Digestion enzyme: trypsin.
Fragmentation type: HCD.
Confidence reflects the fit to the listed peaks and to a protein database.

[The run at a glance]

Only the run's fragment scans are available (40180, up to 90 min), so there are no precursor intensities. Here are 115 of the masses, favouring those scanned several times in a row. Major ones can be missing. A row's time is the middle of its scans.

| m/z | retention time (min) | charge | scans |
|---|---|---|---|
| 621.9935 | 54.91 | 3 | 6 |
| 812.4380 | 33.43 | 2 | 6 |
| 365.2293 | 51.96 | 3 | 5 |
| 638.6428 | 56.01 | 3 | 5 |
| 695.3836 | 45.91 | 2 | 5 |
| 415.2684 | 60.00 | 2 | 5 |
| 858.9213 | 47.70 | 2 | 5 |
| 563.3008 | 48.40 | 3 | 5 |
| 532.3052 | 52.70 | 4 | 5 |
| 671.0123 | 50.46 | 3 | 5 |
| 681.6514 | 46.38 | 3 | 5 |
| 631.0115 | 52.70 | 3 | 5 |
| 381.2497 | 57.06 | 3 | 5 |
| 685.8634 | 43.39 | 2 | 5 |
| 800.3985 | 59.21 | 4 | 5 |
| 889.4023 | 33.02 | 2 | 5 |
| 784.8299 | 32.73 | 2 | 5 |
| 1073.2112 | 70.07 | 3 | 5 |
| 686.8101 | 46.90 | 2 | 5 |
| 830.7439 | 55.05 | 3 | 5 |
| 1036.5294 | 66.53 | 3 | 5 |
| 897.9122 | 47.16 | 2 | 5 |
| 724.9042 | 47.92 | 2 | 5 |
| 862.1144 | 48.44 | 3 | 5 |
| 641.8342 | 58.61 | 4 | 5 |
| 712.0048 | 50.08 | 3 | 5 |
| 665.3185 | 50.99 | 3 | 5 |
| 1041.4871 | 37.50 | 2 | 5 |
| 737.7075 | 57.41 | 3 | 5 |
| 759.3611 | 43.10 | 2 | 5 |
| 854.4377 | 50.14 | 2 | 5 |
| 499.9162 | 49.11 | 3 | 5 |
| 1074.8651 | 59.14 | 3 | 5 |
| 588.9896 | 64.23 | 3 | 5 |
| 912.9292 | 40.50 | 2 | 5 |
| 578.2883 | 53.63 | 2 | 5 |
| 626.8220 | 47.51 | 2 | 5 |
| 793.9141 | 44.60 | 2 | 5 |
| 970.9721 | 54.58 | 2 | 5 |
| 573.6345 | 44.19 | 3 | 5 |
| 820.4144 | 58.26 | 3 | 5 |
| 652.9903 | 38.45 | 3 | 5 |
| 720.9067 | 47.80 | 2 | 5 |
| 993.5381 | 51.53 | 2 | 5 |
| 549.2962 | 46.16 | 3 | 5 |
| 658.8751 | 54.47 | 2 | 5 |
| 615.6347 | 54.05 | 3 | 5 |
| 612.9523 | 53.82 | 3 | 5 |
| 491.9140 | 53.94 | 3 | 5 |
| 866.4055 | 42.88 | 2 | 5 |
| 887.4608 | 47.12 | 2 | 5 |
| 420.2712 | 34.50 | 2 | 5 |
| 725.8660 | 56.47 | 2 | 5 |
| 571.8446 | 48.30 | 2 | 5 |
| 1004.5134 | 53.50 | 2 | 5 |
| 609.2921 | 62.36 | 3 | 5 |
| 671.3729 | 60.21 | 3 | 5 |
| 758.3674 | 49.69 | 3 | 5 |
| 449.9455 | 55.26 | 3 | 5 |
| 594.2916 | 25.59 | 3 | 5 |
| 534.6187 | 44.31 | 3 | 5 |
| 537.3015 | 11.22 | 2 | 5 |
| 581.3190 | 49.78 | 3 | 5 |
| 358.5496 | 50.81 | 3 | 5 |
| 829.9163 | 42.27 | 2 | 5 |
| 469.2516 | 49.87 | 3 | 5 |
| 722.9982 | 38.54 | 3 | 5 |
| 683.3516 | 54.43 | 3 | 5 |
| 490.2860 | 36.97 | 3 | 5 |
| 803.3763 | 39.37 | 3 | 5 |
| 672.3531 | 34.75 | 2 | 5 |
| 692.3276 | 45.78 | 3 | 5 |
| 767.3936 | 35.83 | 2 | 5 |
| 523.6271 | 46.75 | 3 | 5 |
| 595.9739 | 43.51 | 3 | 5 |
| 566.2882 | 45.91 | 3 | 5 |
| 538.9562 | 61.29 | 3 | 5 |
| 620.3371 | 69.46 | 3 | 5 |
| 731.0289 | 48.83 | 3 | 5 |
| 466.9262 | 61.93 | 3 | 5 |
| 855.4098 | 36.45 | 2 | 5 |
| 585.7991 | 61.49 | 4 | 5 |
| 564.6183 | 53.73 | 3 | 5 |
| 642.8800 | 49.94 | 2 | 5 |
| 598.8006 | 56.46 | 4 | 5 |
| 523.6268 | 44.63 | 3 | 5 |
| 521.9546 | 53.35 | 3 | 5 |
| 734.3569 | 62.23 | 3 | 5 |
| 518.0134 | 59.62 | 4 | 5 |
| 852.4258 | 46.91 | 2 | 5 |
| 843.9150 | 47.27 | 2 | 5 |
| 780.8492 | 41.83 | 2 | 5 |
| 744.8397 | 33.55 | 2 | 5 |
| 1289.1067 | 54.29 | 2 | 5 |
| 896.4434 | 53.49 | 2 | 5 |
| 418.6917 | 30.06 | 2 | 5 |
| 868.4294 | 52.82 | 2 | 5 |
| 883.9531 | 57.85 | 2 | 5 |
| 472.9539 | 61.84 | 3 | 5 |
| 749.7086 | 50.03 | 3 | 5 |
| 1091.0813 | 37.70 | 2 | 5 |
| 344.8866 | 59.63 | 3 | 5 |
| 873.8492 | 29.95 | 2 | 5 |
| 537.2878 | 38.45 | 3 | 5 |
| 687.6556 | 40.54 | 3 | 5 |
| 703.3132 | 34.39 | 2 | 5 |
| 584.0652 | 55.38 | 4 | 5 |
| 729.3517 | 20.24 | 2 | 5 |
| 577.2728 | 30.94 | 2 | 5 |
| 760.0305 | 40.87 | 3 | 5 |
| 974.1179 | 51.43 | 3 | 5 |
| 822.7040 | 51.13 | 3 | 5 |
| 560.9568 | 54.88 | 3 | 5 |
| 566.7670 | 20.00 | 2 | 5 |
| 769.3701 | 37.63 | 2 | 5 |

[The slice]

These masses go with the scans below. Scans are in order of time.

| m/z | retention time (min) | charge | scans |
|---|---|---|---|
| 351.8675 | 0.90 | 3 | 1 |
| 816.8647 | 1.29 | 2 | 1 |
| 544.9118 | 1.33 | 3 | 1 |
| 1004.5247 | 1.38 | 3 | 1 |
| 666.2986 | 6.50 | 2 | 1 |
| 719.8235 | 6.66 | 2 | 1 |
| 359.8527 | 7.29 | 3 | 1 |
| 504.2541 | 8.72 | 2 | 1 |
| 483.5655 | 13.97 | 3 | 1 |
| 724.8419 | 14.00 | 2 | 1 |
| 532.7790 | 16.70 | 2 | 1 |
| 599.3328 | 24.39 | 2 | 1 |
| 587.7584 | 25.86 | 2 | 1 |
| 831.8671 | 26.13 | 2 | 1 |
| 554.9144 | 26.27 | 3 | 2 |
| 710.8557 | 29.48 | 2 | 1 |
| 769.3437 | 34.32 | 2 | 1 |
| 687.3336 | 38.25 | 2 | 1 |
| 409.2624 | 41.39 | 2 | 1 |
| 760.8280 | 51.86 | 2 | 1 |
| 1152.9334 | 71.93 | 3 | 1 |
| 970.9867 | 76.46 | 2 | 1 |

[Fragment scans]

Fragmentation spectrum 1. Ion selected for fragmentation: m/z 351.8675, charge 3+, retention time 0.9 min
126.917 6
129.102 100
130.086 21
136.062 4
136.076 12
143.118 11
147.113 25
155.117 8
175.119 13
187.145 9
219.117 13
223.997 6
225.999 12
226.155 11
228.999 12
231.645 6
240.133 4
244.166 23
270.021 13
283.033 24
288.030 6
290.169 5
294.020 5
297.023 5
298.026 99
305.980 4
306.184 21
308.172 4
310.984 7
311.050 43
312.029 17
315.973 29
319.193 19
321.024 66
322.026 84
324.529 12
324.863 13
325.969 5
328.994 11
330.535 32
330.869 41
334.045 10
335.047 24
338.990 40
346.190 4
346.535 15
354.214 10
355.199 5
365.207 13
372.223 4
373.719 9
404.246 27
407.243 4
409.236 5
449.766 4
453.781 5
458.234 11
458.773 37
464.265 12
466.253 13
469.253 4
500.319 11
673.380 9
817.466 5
Matched peaks: 129.10 -> y1-H2O+; 130.09 -> y1-NH3+; 147.11 -> y1+; 219.12 -> a2+; 226.16 -> y2-H2O+; 240.13 -> b3-CH4SO+; 244.17 -> y2+; 319.19 -> y5++; 330.54 -> prec-CH4SO+++; 346.19 -> prec-NH3+++; 354.21 -> y3-H2O+; 355.20 -> y3-NH3+; 372.22 -> y3+; 404.25 -> y7++; 453.78 -> y8++; 500.32 -> y4+
First choice: M[+15.9949]VGLHKQPK
P(correct): 0.90

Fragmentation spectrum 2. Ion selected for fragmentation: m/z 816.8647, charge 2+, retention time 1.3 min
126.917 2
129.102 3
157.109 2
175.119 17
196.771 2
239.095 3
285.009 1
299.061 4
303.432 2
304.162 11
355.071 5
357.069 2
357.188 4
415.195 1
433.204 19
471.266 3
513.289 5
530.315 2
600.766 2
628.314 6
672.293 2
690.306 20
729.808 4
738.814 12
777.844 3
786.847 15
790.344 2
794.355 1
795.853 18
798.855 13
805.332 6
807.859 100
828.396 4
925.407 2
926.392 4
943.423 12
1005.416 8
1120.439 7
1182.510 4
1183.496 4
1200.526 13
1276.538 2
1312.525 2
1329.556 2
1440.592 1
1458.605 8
Matched peaks: 157.11 -> y1-H2O+; 175.12 -> y1+; 304.16 -> y2+; 357.19 -> b3+; 415.20 -> y3-H2O+; 433.20 -> y3+; 513.29 -> b4+; 600.77 -> b11++; 628.31 -> b5+; 672.29 -> y6-H2O+; 690.31 -> y6+; 729.81 -> b13++; 738.81 -> y13++; 805.33 -> y7+; 807.86 -> prec-H2O++; 828.40 -> b7+; 925.41 -> b8-H2O+; 926.39 -> b8-NH3+; 943.42 -> b8+; 1005.42 -> y9+; 1120.44 -> y10+; 1182.51 -> b11-H2O+; 1183.50 -> b11-NH3+; 1200.53 -> b11+; 1276.54 -> y11+; 1329.56 -> b12+; 1440.59 -> b13-H2O+; 1458.61 -> b13+
First choice: RAERDAEDAADEER
P(correct): 0.99

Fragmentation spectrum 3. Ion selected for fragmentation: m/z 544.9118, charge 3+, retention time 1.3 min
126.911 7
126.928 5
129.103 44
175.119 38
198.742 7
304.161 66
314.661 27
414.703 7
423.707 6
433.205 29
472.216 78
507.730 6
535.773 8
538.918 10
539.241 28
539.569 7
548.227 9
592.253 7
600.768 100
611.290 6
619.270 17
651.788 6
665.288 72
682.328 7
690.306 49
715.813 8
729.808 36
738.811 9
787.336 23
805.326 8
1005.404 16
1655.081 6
Same neutral mass as scan 2, at another charge and at about the same time. The peaks in common include that scan's b13++, y1+, y2+, y3+, y6+, y7+, y9+ and y13++.
Matched peaks: 175.12 -> y1+; 304.16 -> y2+; 314.66 -> b5++; 414.70 -> b7++; 433.21 -> y3+; 472.22 -> b8++; 507.73 -> b9++; 539.24 -> prec-NH3+++; 548.23 -> y4+; 592.25 -> b11-NH3++; 600.77 -> b11++; 611.29 -> b5-NH3+; 619.27 -> y5+; 665.29 -> b12++; 682.33 -> b6-NH3+; 690.31 -> y6+; 729.81 -> b13++; 738.81 -> y13++; 805.33 -> y7+; 1005.40 -> y9+
First choice: RAERDAEDAADEER
P(correct): 0.99

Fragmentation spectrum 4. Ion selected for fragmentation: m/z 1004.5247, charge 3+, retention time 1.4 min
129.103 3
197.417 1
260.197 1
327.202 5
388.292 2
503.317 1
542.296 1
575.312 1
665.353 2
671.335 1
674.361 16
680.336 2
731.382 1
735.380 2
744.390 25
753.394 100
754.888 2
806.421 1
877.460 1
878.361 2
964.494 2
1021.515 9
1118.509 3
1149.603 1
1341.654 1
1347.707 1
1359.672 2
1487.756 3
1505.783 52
Matched peaks: none
First choice: none found

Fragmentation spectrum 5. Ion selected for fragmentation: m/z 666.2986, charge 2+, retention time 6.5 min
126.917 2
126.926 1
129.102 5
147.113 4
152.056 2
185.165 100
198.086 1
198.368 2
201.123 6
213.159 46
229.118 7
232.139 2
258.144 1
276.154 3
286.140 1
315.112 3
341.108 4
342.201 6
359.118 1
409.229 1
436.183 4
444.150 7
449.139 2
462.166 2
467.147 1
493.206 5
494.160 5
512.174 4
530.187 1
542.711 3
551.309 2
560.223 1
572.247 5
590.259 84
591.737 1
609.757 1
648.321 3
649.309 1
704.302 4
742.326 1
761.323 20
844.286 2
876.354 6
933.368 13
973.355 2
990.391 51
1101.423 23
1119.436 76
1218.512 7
Matched peaks: 129.10 -> y1-H2O+; 147.11 -> y1+; 185.17 -> a2+; 201.12 -> int VE-CO; 213.16 -> b2+; 229.12 -> int VE; 258.14 -> y2-H2O+; 276.15 -> y2+; 286.14 -> int VEG; 315.11 -> int PGC[+57.0215]; 342.20 -> b3+; 359.12 -> int EGGD; 436.18 -> y3+; 444.15 -> int PGC[+57.0215]E; 493.21 -> y4+; 560.22 -> y11++; 572.25 -> y5-H2O+; 590.26 -> y5+; 609.76 -> y12++; 704.30 -> y6+; 742.33 -> b8+; 761.32 -> y7+; 876.35 -> y8+; 933.37 -> y9+; 973.36 -> y10-NH3+; 990.39 -> y10+; 1101.42 -> y11-H2O+; 1119.44 -> y11+; 1218.51 -> y12+
First choice: IVEGGDGNPGC[+57.0215]EK
P(correct): 0.99

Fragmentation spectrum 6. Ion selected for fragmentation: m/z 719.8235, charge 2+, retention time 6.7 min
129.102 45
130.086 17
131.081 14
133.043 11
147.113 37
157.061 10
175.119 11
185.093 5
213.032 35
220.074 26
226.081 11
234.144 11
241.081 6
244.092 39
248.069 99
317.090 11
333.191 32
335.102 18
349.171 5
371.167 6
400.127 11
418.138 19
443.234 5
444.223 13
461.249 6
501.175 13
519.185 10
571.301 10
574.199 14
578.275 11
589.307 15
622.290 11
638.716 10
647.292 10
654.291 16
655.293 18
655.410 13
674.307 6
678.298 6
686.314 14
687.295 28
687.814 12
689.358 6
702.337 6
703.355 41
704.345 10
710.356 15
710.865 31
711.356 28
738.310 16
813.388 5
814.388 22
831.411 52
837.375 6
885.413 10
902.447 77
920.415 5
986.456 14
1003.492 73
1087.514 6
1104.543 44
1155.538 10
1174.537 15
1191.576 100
Matched peaks: 129.10 -> y1-H2O+; 130.09 -> y1-NH3+; 133.04 -> imm(C(cam)); 147.11 -> y1+; 220.07 -> a2+; 248.07 -> b2+; 317.09 -> b3-H2O+; 333.19 -> y2+; 335.10 -> b3+; 371.17 -> int QNQ; 418.14 -> b4-H2O+; 444.22 -> y3-NH3+; 461.25 -> y3+; 519.19 -> b5-H2O+; 571.30 -> y4-H2O+; 589.31 -> y4+; 703.36 -> y5+; 814.39 -> y6-NH3+; 831.41 -> y6+; 885.41 -> y7-NH3+; 902.45 -> y7+; 1003.49 -> y8+; 1087.51 -> y9-NH3+; 1104.54 -> y9+; 1174.54 -> y10-NH3+; 1191.58 -> y10+
First choice: SC[+57.0215]STTAQNQQWK
P(correct): 0.99

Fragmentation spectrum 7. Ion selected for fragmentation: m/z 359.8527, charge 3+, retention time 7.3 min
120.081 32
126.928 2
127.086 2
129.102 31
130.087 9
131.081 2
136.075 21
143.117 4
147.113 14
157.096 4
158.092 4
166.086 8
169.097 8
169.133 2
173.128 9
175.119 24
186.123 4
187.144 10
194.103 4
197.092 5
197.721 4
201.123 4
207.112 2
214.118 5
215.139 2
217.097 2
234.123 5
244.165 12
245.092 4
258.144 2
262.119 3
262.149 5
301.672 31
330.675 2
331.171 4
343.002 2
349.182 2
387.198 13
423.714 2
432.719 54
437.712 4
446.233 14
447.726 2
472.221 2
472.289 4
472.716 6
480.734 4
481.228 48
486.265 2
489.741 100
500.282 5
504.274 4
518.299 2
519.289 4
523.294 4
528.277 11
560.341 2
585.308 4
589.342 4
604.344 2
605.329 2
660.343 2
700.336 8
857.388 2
Matched peaks: 120.08 -> imm(F); 158.09 -> y1-NH3+; 175.12 -> y1+; 186.12 -> a2+; 197.09 -> b2-NH3+; 214.12 -> b2+; 234.12 -> int NF-CO; 262.12 -> int NF; 262.15 -> y2+; 301.67 -> y5++; 331.17 -> y3-H2O+; 349.18 -> y3+; 423.71 -> y7-H2O++; 432.72 -> y7++; 446.23 -> y4+; 480.73 -> y8-H2O++; 481.23 -> y8-NH3++; 489.74 -> y8++; 585.31 -> y5-NH3+; 700.34 -> y6-NH3+
First choice: VNFDRPSSR
P(correct): 0.99

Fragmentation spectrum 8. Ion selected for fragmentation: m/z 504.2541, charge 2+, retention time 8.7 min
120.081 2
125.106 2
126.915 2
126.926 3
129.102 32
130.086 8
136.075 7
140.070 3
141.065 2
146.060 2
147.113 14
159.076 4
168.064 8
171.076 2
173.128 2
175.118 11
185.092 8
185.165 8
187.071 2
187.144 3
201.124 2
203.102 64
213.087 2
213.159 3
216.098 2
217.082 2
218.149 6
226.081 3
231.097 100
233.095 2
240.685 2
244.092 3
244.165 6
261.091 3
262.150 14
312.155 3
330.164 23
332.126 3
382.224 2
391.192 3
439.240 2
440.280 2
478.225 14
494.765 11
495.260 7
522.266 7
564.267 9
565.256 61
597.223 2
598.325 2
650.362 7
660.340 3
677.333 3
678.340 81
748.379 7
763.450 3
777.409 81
Matched peaks: 173.13 -> int LS-CO; 175.12 -> y1+; 185.17 -> int VL-CO; 201.12 -> int LS; 203.10 -> a2+; 213.09 -> b2-H2O+; 213.16 -> int VL; 217.08 -> int SE; 231.10 -> b2+; 262.15 -> y2+; 312.16 -> b3-H2O+; 330.16 -> b3+; 391.19 -> y3+; 478.23 -> y4+; 565.26 -> y5+; 678.34 -> y6+; 777.41 -> y7+
First choice: TEVLSSESR
P(correct): 0.99

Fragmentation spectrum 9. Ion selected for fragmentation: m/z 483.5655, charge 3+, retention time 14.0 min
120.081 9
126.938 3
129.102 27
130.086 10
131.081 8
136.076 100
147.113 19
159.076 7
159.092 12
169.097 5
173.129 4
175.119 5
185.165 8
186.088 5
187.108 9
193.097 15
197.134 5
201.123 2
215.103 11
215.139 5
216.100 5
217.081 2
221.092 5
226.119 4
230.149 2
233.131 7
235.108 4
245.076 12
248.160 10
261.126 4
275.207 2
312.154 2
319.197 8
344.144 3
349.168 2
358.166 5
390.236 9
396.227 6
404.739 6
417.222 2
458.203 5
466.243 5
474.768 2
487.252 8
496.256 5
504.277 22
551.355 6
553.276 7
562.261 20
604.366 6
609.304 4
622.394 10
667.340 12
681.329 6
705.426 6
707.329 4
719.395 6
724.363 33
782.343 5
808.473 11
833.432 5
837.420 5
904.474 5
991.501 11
Matched peaks: 120.08 -> imm(F); 129.10 -> y1-H2O+; 130.09 -> y1-NH3+; 136.08 -> imm(Y); 147.11 -> y1+; 186.09 -> int NA; 187.11 -> y4-NH3++; 193.10 -> int GY-CO; 221.09 -> int GY; 226.12 -> b2-NH3+; 230.15 -> y2-H2O+; 248.16 -> y2+; 319.20 -> y3+; 390.24 -> y4+; 487.25 -> y5-NH3+; 504.28 -> y5+; 562.26 -> b5+; 667.34 -> y6+; 707.33 -> y7-NH3+; 724.36 -> y7+; 782.34 -> b7+
First choice: NKDFGYGYNAATK
P(correct): 0.99

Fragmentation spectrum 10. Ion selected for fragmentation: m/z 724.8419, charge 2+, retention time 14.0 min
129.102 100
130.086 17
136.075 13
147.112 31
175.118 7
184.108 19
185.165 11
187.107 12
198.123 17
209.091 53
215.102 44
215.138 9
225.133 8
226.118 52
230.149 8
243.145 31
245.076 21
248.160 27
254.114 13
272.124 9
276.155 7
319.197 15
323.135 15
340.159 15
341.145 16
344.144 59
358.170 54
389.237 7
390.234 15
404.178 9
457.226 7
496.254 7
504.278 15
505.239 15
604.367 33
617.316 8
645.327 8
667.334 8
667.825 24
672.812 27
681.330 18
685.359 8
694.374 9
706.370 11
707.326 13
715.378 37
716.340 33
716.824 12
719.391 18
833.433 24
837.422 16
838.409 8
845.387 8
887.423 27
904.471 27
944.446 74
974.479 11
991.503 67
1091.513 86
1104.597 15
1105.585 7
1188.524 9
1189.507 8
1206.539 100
Same neutral mass as scan 9, at another charge and at about the same time. Recurring here: scan 9's y1+, y2+, y3+, y4+, y5+ and y6+.
Matched peaks: 129.10 -> y1-H2O+; 130.09 -> y1-NH3+; 136.08 -> imm(Y); 147.11 -> y1+; 225.13 -> b2-H2O+; 226.12 -> b2-NH3+; 230.15 -> y2-H2O+; 243.15 -> b2+; 248.16 -> y2+; 319.20 -> y3+; 340.16 -> b3-H2O+; 341.15 -> b3-NH3+; 358.17 -> b3+; 390.23 -> y4+; 504.28 -> y5+; 505.24 -> b4+; 667.33 -> y6+; 667.83 -> y12++; 887.42 -> y8+; 944.45 -> y9+; 1091.51 -> y10+; 1188.52 -> y11-H2O+; 1189.51 -> y11-NH3+; 1206.54 -> y11+
First choice: NKDFGYGYNAATK
P(correct): 0.99

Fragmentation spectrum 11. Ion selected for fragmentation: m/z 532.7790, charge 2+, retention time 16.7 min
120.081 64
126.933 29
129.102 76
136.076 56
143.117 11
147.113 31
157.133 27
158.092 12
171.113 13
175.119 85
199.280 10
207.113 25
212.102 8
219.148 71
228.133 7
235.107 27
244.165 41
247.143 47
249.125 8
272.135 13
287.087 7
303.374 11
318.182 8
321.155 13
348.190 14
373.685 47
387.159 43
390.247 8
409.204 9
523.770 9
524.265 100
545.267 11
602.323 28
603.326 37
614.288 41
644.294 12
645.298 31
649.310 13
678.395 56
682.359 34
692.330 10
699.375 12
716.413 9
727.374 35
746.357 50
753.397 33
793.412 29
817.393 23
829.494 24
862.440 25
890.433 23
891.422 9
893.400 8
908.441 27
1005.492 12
Matched peaks: 136.08 -> imm(Y); 158.09 -> y1-NH3+; 175.12 -> y1+; 272.14 -> b2+; 387.16 -> b3+; 523.77 -> prec-H2O++; 524.27 -> prec-NH3++; 614.29 -> b5+; 678.40 -> y5+; 793.41 -> y6+; 862.44 -> a7+; 890.43 -> b7+; 891.42 -> y7-NH3+; 908.44 -> y7+
First choice: RDDINYLR
P(correct): 0.95

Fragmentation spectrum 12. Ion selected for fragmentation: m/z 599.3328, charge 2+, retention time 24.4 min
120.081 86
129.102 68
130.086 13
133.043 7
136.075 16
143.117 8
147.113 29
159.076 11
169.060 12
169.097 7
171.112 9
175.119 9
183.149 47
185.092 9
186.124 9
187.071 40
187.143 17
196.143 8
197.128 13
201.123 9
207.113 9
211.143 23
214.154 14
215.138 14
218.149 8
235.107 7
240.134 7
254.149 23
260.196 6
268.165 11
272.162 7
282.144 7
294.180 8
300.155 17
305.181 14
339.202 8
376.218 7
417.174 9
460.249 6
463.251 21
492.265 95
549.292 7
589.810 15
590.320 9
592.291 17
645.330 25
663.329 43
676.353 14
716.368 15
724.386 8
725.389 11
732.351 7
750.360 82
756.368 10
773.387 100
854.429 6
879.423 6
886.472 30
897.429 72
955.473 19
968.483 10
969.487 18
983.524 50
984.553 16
Matched peaks: 175.12 -> y1+; 187.14 -> a2+; 197.13 -> b2-H2O+; 215.14 -> b2+; 268.17 -> int PLG; 294.18 -> b3-H2O+; 339.20 -> int PLGA; 460.25 -> y4+; 492.27 -> y10++; 590.32 -> prec-H2O++; 645.33 -> y6+; 716.37 -> y7+; 756.37 -> y8-NH3+; 773.39 -> y8+; 886.47 -> y9+; 983.52 -> y10+
First choice: ITPLGAGQEVGR
P(correct): 0.99

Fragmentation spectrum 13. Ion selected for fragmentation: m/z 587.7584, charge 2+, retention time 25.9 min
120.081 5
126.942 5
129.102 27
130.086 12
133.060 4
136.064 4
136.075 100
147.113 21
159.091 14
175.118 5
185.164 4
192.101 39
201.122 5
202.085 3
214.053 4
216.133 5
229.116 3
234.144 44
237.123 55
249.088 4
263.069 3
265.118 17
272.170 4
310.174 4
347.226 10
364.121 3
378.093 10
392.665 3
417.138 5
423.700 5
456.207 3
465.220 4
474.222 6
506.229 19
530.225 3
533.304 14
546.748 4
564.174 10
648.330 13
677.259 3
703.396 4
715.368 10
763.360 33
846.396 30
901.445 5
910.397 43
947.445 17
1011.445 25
Matched peaks: 129.10 -> y1-H2O+; 130.09 -> y1-NH3+; 136.08 -> imm(Y); 147.11 -> y1+; 159.09 -> imm(W); 201.12 -> int IS; 216.13 -> y2-H2O+; 234.14 -> y2+; 237.12 -> a2+; 249.09 -> int TM[+15.9949]; 263.07 -> int M[+15.9949]D; 265.12 -> b2+; 347.23 -> y3+; 378.09 -> int M[+15.9949]DD; 417.14 -> int DDW; 474.22 -> y8-CH4SO++; 506.23 -> y8++; 530.23 -> int DDWI; 533.30 -> y4+; 564.17 -> int M[+15.9949]DDW; 648.33 -> y5+; 763.36 -> y6+; 846.40 -> y7-CH4SO+; 910.40 -> y7+; 947.45 -> y8-CH4SO+; 1011.45 -> y8+
First choice: YTM[+15.9949]DDWISK
P(correct): 0.99

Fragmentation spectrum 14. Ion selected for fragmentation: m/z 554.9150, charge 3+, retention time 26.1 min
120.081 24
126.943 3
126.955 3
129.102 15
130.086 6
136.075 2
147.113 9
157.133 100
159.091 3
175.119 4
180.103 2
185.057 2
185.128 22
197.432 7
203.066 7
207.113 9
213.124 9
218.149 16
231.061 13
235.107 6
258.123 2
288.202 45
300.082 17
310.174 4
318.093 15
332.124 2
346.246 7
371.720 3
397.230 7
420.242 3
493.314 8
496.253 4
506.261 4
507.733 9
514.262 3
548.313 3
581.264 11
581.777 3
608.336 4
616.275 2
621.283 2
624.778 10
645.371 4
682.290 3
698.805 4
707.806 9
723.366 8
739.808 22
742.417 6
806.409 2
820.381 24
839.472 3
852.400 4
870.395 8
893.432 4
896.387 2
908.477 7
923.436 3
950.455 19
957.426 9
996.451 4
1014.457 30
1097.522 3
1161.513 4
Matched peaks: 120.08 -> imm(F); 129.10 -> y1-H2O+; 130.09 -> y1-NH3+; 147.11 -> y1+; 157.13 -> a2+; 185.06 -> int DS-H2O; 185.13 -> b2+; 203.07 -> int DS; 207.11 -> int SF-CO; 218.15 -> y2+; 231.06 -> int DD; 235.11 -> int SF; 300.08 -> int DDS-H2O; 318.09 -> int DDS; 346.25 -> y3+; 493.31 -> y4+; 507.73 -> y9++; 581.26 -> y10++; 608.34 -> y5+; 616.28 -> y11-NH3++; 624.78 -> y11++; 682.29 -> y12++; 707.81 -> y13-CH4SO++; 723.37 -> y6+; 739.81 -> y13++; 852.40 -> y7-H2O+; 870.40 -> y7+; 893.43 -> y8-CH4SO+; 950.46 -> y9-CH4SO+; 957.43 -> y8+; 996.45 -> y9-H2O+; 1014.46 -> y9+; 1097.52 -> y10-CH4SO+; 1161.51 -> y10+
First choice: AIDDSFGSM[+15.9949]DDFKAK
P(correct): 0.99

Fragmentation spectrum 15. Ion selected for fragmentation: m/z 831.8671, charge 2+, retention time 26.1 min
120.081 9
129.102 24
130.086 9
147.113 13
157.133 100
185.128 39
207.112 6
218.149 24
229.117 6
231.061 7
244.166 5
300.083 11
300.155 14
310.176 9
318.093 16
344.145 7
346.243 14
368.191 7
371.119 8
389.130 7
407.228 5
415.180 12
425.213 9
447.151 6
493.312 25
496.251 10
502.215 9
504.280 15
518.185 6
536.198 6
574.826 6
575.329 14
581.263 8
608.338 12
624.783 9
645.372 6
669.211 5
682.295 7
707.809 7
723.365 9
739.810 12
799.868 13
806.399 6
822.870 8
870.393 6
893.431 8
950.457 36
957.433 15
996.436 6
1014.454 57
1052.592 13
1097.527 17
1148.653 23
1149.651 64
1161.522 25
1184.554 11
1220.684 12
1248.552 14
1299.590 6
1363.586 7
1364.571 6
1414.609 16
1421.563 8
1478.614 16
The same neutral mass as scan 14, in a different charge state and at about the same time. Shared peaks include scan 14's y7+, y8+, y9+, y10+, y10++, y11++, y12++ and y13++.
Matched peaks: 120.08 -> imm(F); 129.10 -> y1-H2O+; 130.09 -> y1-NH3+; 147.11 -> y1+; 157.13 -> a2+; 185.13 -> b2+; 218.15 -> y2+; 229.12 -> int ID; 231.06 -> int DD; 300.08 -> int DDS-H2O; 300.16 -> b3+; 318.09 -> int DDS; 344.15 -> int IDD; 346.24 -> y3+; 415.18 -> b4+; 493.31 -> y4+; 502.22 -> b5+; 581.26 -> y10++; 608.34 -> y5+; 624.78 -> y11++; 682.30 -> y12++; 707.81 -> y13-CH4SO++; 723.37 -> y6+; 739.81 -> y13++; 799.87 -> prec-CH4SO++; 806.40 -> y7-CH4SO+; 822.87 -> prec-H2O++; 870.39 -> y7+; 893.43 -> y8-CH4SO+; 950.46 -> y9-CH4SO+; 957.43 -> y8+; 996.44 -> y9-H2O+; 1014.45 -> y9+; 1097.53 -> y10-CH4SO+; 1161.52 -> y10+; 1184.55 -> y11-CH4SO+; 1248.55 -> y11+; 1299.59 -> y12-CH4SO+; 1363.59 -> y12+; 1414.61 -> y13-CH4SO+; 1478.61 -> y13+
First choice: AIDDSFGSM[+15.9949]DDFKAK
P(correct): 0.99

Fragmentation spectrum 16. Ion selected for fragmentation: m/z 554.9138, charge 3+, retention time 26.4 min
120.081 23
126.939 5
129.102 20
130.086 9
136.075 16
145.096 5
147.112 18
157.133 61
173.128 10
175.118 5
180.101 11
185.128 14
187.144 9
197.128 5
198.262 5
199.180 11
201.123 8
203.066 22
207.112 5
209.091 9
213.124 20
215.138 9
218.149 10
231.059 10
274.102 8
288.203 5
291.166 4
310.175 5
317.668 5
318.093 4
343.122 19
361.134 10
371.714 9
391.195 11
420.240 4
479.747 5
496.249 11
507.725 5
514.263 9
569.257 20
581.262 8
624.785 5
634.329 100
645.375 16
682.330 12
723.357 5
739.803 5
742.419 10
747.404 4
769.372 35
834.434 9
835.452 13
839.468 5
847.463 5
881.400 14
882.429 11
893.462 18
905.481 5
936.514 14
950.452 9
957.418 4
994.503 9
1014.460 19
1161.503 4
The same neutral mass as scan 15, in a different charge state and at about the same time. Shared peaks include that scan's y2+, y6+, y8+, y9+, y10+, y10++, y11++ and y13++.
Matched peaks: 120.08 -> imm(F); 129.10 -> y1-H2O+; 130.09 -> y1-NH3+; 147.11 -> y1+; 157.13 -> a2+; 185.13 -> b2+; 201.12 -> y2-NH3+; 218.15 -> y2+; 318.09 -> int DDS; 391.20 -> int DFK; 507.73 -> y9++; 581.26 -> y10++; 624.79 -> y11++; 723.36 -> y6+; 739.80 -> y13++; 950.45 -> y9-CH4SO+; 957.42 -> y8+; 1014.46 -> y9+; 1161.50 -> y10+
First choice: AIDDSFGSM[+15.9949]DDFKAK
P(correct): 0.99

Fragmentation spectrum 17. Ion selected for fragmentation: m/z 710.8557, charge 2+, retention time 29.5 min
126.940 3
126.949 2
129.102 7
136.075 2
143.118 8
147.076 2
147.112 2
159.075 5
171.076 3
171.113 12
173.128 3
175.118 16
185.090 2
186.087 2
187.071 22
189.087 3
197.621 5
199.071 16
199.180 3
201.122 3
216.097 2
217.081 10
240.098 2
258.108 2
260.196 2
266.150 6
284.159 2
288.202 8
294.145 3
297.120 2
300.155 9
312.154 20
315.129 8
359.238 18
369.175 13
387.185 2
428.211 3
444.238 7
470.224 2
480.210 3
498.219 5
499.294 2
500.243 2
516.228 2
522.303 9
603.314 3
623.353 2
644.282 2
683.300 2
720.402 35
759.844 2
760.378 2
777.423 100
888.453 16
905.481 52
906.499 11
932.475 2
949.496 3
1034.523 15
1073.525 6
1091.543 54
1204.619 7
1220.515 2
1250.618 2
Matched peaks: 136.08 -> imm(Y); 143.12 -> int LG-CO; 159.08 -> int GE-CO; 171.11 -> int LG; 173.13 -> int SL-CO; 175.12 -> y1+; 186.09 -> int QG; 187.07 -> int GE; 189.09 -> a2+; 199.07 -> b2-H2O+; 201.12 -> int SL; 217.08 -> b2+; 240.10 -> int EQ-H2O; 258.11 -> int EQ; 288.20 -> y2+; 297.12 -> int GEQ-H2O; 300.16 -> int LGE; 312.15 -> b3-H2O+; 315.13 -> int GEQ; 359.24 -> y3+; 369.18 -> b4-H2O+; 387.19 -> b4+; 428.21 -> int LGEQ; 444.24 -> y8-H2O++; 498.22 -> b5-H2O+; 516.23 -> b5+; 522.30 -> y4+; 623.35 -> y5+; 644.28 -> b6+; 683.30 -> b7-H2O+; 720.40 -> y6+; 777.42 -> y7+; 888.45 -> y8-NH3+; 905.48 -> y8+; 1034.52 -> y9+; 1073.53 -> y10-H2O+; 1091.54 -> y10+; 1204.62 -> y11+
First choice: ESLGEQGPTYALR
P(correct): 0.99

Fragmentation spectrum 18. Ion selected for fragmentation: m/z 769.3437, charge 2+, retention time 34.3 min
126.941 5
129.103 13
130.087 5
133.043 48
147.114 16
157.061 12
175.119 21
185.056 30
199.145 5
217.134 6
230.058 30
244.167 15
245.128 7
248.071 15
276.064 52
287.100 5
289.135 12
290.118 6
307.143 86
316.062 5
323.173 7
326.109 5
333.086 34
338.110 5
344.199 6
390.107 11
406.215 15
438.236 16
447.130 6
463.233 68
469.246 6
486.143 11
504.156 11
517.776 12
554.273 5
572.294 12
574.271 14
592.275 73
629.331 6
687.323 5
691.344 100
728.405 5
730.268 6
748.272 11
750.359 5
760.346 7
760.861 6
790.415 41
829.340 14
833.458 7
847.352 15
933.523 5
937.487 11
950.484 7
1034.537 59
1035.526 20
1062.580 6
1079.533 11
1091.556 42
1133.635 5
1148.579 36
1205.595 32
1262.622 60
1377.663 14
Matched peaks: 129.10 -> y1-H2O+; 130.09 -> y1-NH3+; 133.04 -> a1+; 147.11 -> y1+; 199.15 -> int VV; 217.13 -> int PF-CO; 245.13 -> int PF; 248.07 -> a2+; 276.06 -> b2+; 287.10 -> int DGGG; 289.14 -> y2-H2O+; 290.12 -> y2-NH3+; 307.14 -> y2+; 333.09 -> b3+; 344.20 -> int PFV; 390.11 -> b4+; 406.22 -> y3+; 447.13 -> b5+; 463.23 -> y4+; 469.25 -> y8++; 486.14 -> b6-H2O+; 504.16 -> b6+; 517.78 -> y9++; 574.27 -> y5-H2O+; 592.28 -> y5+; 629.33 -> int PFVVEG; 691.34 -> y6+; 730.27 -> b8-H2O+; 748.27 -> b8+; 760.35 -> prec-H2O++; 790.42 -> y7+; 829.34 -> b9-H2O+; 847.35 -> b9+; 937.49 -> y8+; 1034.54 -> y9+; 1091.56 -> y10+; 1148.58 -> y11+; 1205.60 -> y12+; 1262.62 -> y13+; 1377.66 -> y14+
First choice: C[+57.0215]DGGGGPFVVEGVC[+57.0215]K
P(correct): 0.99

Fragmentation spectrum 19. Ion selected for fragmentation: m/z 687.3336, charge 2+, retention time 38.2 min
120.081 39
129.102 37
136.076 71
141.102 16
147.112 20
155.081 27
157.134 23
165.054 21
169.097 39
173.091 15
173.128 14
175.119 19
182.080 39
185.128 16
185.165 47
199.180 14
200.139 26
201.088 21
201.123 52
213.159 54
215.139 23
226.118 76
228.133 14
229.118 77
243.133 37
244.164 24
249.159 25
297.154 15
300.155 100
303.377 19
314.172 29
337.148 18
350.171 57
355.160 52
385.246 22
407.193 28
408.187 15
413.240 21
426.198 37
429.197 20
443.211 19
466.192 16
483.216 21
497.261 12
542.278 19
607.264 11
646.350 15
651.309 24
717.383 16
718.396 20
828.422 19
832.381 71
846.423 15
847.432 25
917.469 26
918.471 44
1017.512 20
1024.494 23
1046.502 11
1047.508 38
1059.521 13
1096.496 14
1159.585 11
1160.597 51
Matched peaks: 136.08 -> imm(Y); 182.08 -> y1+; 201.12 -> a2+; 226.12 -> int AGP; 229.12 -> b2+; 297.15 -> int AGPA; 300.16 -> b3+; 314.17 -> int EAI; 337.15 -> int EPQ-H2O; 350.17 -> y3+; 355.16 -> int EPQ; 385.25 -> a4+; 407.19 -> y4+; 413.24 -> b4+; 426.20 -> int PQEA; 443.21 -> int EAIE; 483.22 -> int PQEAG; 542.28 -> b5+; 607.26 -> y6+; 832.38 -> y8+; 1024.49 -> b10+
First choice: VEAIEPQEAGPAY
P(correct): 0.99

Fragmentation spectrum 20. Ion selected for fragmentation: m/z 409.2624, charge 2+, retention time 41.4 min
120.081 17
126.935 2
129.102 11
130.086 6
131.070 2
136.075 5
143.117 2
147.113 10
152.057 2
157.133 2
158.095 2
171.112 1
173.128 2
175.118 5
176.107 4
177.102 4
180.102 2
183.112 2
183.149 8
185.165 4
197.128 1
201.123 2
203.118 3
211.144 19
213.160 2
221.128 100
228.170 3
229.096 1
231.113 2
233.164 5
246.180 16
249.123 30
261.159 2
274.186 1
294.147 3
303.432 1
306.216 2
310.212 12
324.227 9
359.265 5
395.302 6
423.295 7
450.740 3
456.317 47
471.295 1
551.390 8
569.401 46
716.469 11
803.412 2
Matched peaks: 120.08 -> imm(F); 129.10 -> y1-H2O+; 130.09 -> y1-NH3+; 147.11 -> y1+; 183.15 -> int LP-CO; 185.17 -> int LV-CO; 211.14 -> int LP; 213.16 -> int LV; 221.13 -> a2+; 228.17 -> y2-H2O+; 231.11 -> b2-H2O+; 233.16 -> int FL-CO; 246.18 -> y2+; 249.12 -> b2+; 261.16 -> int FL; 310.21 -> int PLV; 324.23 -> int LPL; 359.27 -> y3+; 423.30 -> int LPLV; 456.32 -> y4+; 471.30 -> int FLPL; 569.40 -> y5+; 716.47 -> y6+
First choice: TFLPLVK
P(correct): 0.99

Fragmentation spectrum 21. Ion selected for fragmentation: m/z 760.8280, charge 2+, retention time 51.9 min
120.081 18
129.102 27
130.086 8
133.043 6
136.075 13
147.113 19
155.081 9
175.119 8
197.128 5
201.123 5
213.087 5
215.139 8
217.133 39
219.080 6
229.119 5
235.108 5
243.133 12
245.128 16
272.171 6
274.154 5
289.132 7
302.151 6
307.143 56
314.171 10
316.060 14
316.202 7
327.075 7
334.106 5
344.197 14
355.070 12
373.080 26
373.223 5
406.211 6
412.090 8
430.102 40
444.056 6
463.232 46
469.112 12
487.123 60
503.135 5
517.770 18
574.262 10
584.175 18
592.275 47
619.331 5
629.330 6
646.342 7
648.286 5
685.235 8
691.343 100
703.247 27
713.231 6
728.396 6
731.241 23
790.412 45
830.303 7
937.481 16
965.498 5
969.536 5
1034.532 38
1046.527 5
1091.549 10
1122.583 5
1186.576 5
Against scan 18, the neutral mass is about 17.03 Da lighter. Recurring here: that scan's y4+, y5+, y6+, y7+, y8+, y9+, y9++ and y10+. Shifted by that mass: scan 18's b3+ to 316.06, b4+ to 373.08, b5+ to 430.10, b6+ to 487.12, b8+ to 731.24.
Matched peaks: 120.08 -> imm(F); 129.10 -> y1-H2O+; 130.09 -> y1-NH3+; 133.04 -> imm(C(cam)); 147.11 -> y1+; 155.08 -> int GP; 201.12 -> int VE-CO; 217.13 -> int PF-CO; 229.12 -> int VE; 245.13 -> int PF; 289.13 -> y2-H2O+; 302.15 -> int GPF; 307.14 -> y2+; 316.06 -> b3+; 344.20 -> int PFV; 355.07 -> b4-H2O+; 373.08 -> b4+; 406.21 -> y3+; 412.09 -> b5-H2O+; 430.10 -> b5+; 463.23 -> y4+; 469.11 -> b6-H2O+; 487.12 -> b6+; 517.77 -> y9++; 574.26 -> y5-H2O+; 584.18 -> b7+; 592.28 -> y5+; 629.33 -> int PFVVEG; 691.34 -> y6+; 703.25 -> a8+; 713.23 -> b8-H2O+; 731.24 -> b8+; 790.41 -> y7+; 937.48 -> y8+; 1034.53 -> y9+; 1091.55 -> y10+
First choice: C[+39.9949]DGGGGPFVVEGVC[+57.0215]K
P(correct): 0.70
Also possible: something else (0.30)

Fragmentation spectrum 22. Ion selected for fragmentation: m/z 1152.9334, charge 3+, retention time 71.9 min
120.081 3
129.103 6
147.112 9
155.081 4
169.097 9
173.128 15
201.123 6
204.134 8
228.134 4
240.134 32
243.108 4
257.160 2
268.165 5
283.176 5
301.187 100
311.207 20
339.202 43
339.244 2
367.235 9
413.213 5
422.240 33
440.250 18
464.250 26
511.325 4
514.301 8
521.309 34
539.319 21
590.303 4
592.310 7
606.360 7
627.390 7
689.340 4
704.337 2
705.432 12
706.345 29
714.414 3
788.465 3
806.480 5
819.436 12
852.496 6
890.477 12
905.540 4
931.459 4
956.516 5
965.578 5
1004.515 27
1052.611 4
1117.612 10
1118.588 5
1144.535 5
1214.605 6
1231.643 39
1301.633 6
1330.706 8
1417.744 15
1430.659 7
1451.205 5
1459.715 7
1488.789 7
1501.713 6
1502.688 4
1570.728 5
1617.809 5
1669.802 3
Matched peaks: 120.08 -> imm(F); 129.10 -> y1-H2O+; 147.11 -> y1+; 155.08 -> int PG; 169.10 -> int PA; 173.13 -> a2+; 201.12 -> b2+; 204.13 -> y2+; 228.13 -> int NL; 240.13 -> int PAA; 243.11 -> int NQ; 268.17 -> int VPA; 283.18 -> y3-H2O+; 301.19 -> y3+; 339.20 -> int VPAA; 367.24 -> int VPGI; 413.21 -> int NLNA; 422.24 -> b5-H2O+; 440.25 -> b5+; 464.25 -> y4+; 511.33 -> a6+; 514.30 -> int PGIVF; 521.31 -> b6-H2O+; 539.32 -> b6+; 592.31 -> y5+; 627.39 -> int PGIVFL; 706.35 -> y6+; 788.47 -> b9-H2O+; 806.48 -> b9+; 819.44 -> y7+; 890.48 -> y8+; 905.54 -> b10+; 1004.52 -> y9+; 1052.61 -> b11+; 1117.61 -> y10+; 1214.61 -> y11-NH3+; 1231.64 -> y11+; 1330.71 -> y12+; 1417.74 -> y13+; 1451.21 -> y28-NH3++; 1459.72 -> y28++; 1488.79 -> y14+; 1617.81 -> y15+
First choice: TVPAAVPGIVFLSGGQSEEEASVNLNAINQYPGK
P(correct): 0.90

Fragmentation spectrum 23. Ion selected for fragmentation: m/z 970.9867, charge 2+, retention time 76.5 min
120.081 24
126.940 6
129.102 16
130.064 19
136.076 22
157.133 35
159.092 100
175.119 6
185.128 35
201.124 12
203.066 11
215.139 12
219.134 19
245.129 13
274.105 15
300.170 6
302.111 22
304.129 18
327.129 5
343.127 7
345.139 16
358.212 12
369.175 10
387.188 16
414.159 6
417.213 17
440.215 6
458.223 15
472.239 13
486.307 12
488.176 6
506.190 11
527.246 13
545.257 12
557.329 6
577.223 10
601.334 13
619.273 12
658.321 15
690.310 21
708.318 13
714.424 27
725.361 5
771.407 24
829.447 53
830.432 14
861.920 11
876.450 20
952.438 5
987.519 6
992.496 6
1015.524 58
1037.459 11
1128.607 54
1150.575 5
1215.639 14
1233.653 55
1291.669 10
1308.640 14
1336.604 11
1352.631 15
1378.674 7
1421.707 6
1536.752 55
Matched peaks: 120.08 -> imm(F); 136.08 -> imm(Y); 157.13 -> a2+; 159.09 -> imm(W); 185.13 -> b2+; 201.12 -> y2-H2O+; 203.07 -> int SD; 219.13 -> y2+; 245.13 -> int PF; 274.11 -> int SDA; 300.17 -> int WL; 302.11 -> int DW; 358.21 -> int PFI; 369.18 -> b4-H2O+; 387.19 -> b4+; 440.22 -> b5-H2O+; 458.22 -> b5+; 472.24 -> int KDID; 486.31 -> int PFIK; 527.25 -> b6-H2O+; 545.26 -> b6+; 601.33 -> int PFIKD; 690.31 -> b7-H2O+; 708.32 -> b7+; 861.92 -> b15++; 876.45 -> y7+; 952.44 -> b9+; 1215.64 -> y10-H2O+; 1233.65 -> y10+; 1308.64 -> b12+; 1421.71 -> b13+; 1536.75 -> b14+
First choice: ALSDASYPFIKDIDWLS
P(correct): 0.99

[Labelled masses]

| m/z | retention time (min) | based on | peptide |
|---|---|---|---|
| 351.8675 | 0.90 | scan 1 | M[+15.9949]VGLHKQPK |
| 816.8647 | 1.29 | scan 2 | RAERDAEDAADEER |
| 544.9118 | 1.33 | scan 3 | RAERDAEDAADEER |
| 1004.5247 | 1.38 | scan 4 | not assigned |
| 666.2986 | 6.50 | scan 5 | IVEGGDGNPGC[+57.0215]EK |
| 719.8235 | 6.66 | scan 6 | SC[+57.0215]STTAQNQQWK |
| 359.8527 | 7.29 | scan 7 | VNFDRPSSR |
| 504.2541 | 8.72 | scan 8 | TEVLSSESR |
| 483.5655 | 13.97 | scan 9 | NKDFGYGYNAATK |
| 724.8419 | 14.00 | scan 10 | NKDFGYGYNAATK |
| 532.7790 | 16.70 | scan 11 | RDDINYLR |
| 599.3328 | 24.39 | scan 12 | ITPLGAGQEVGR |
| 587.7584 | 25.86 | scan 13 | YTM[+15.9949]DDWISK |
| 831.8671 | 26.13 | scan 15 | AIDDSFGSM[+15.9949]DDFKAK |
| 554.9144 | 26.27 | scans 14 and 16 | AIDDSFGSM[+15.9949]DDFKAK |
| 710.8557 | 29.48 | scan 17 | ESLGEQGPTYALR |
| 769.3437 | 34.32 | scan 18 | C[+57.0215]DGGGGPFVVEGVC[+57.0215]K |
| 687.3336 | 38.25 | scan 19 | VEAIEPQEAGPAY |
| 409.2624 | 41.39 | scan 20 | TFLPLVK |
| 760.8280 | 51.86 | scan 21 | C[+39.9949]DGGGGPFVVEGVC[+57.0215]K (uncertain) |
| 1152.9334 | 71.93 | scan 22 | TVPAAVPGIVFLSGGQSEEEASVNLNAINQYPGK |
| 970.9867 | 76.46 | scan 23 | ALSDASYPFIKDIDWLS |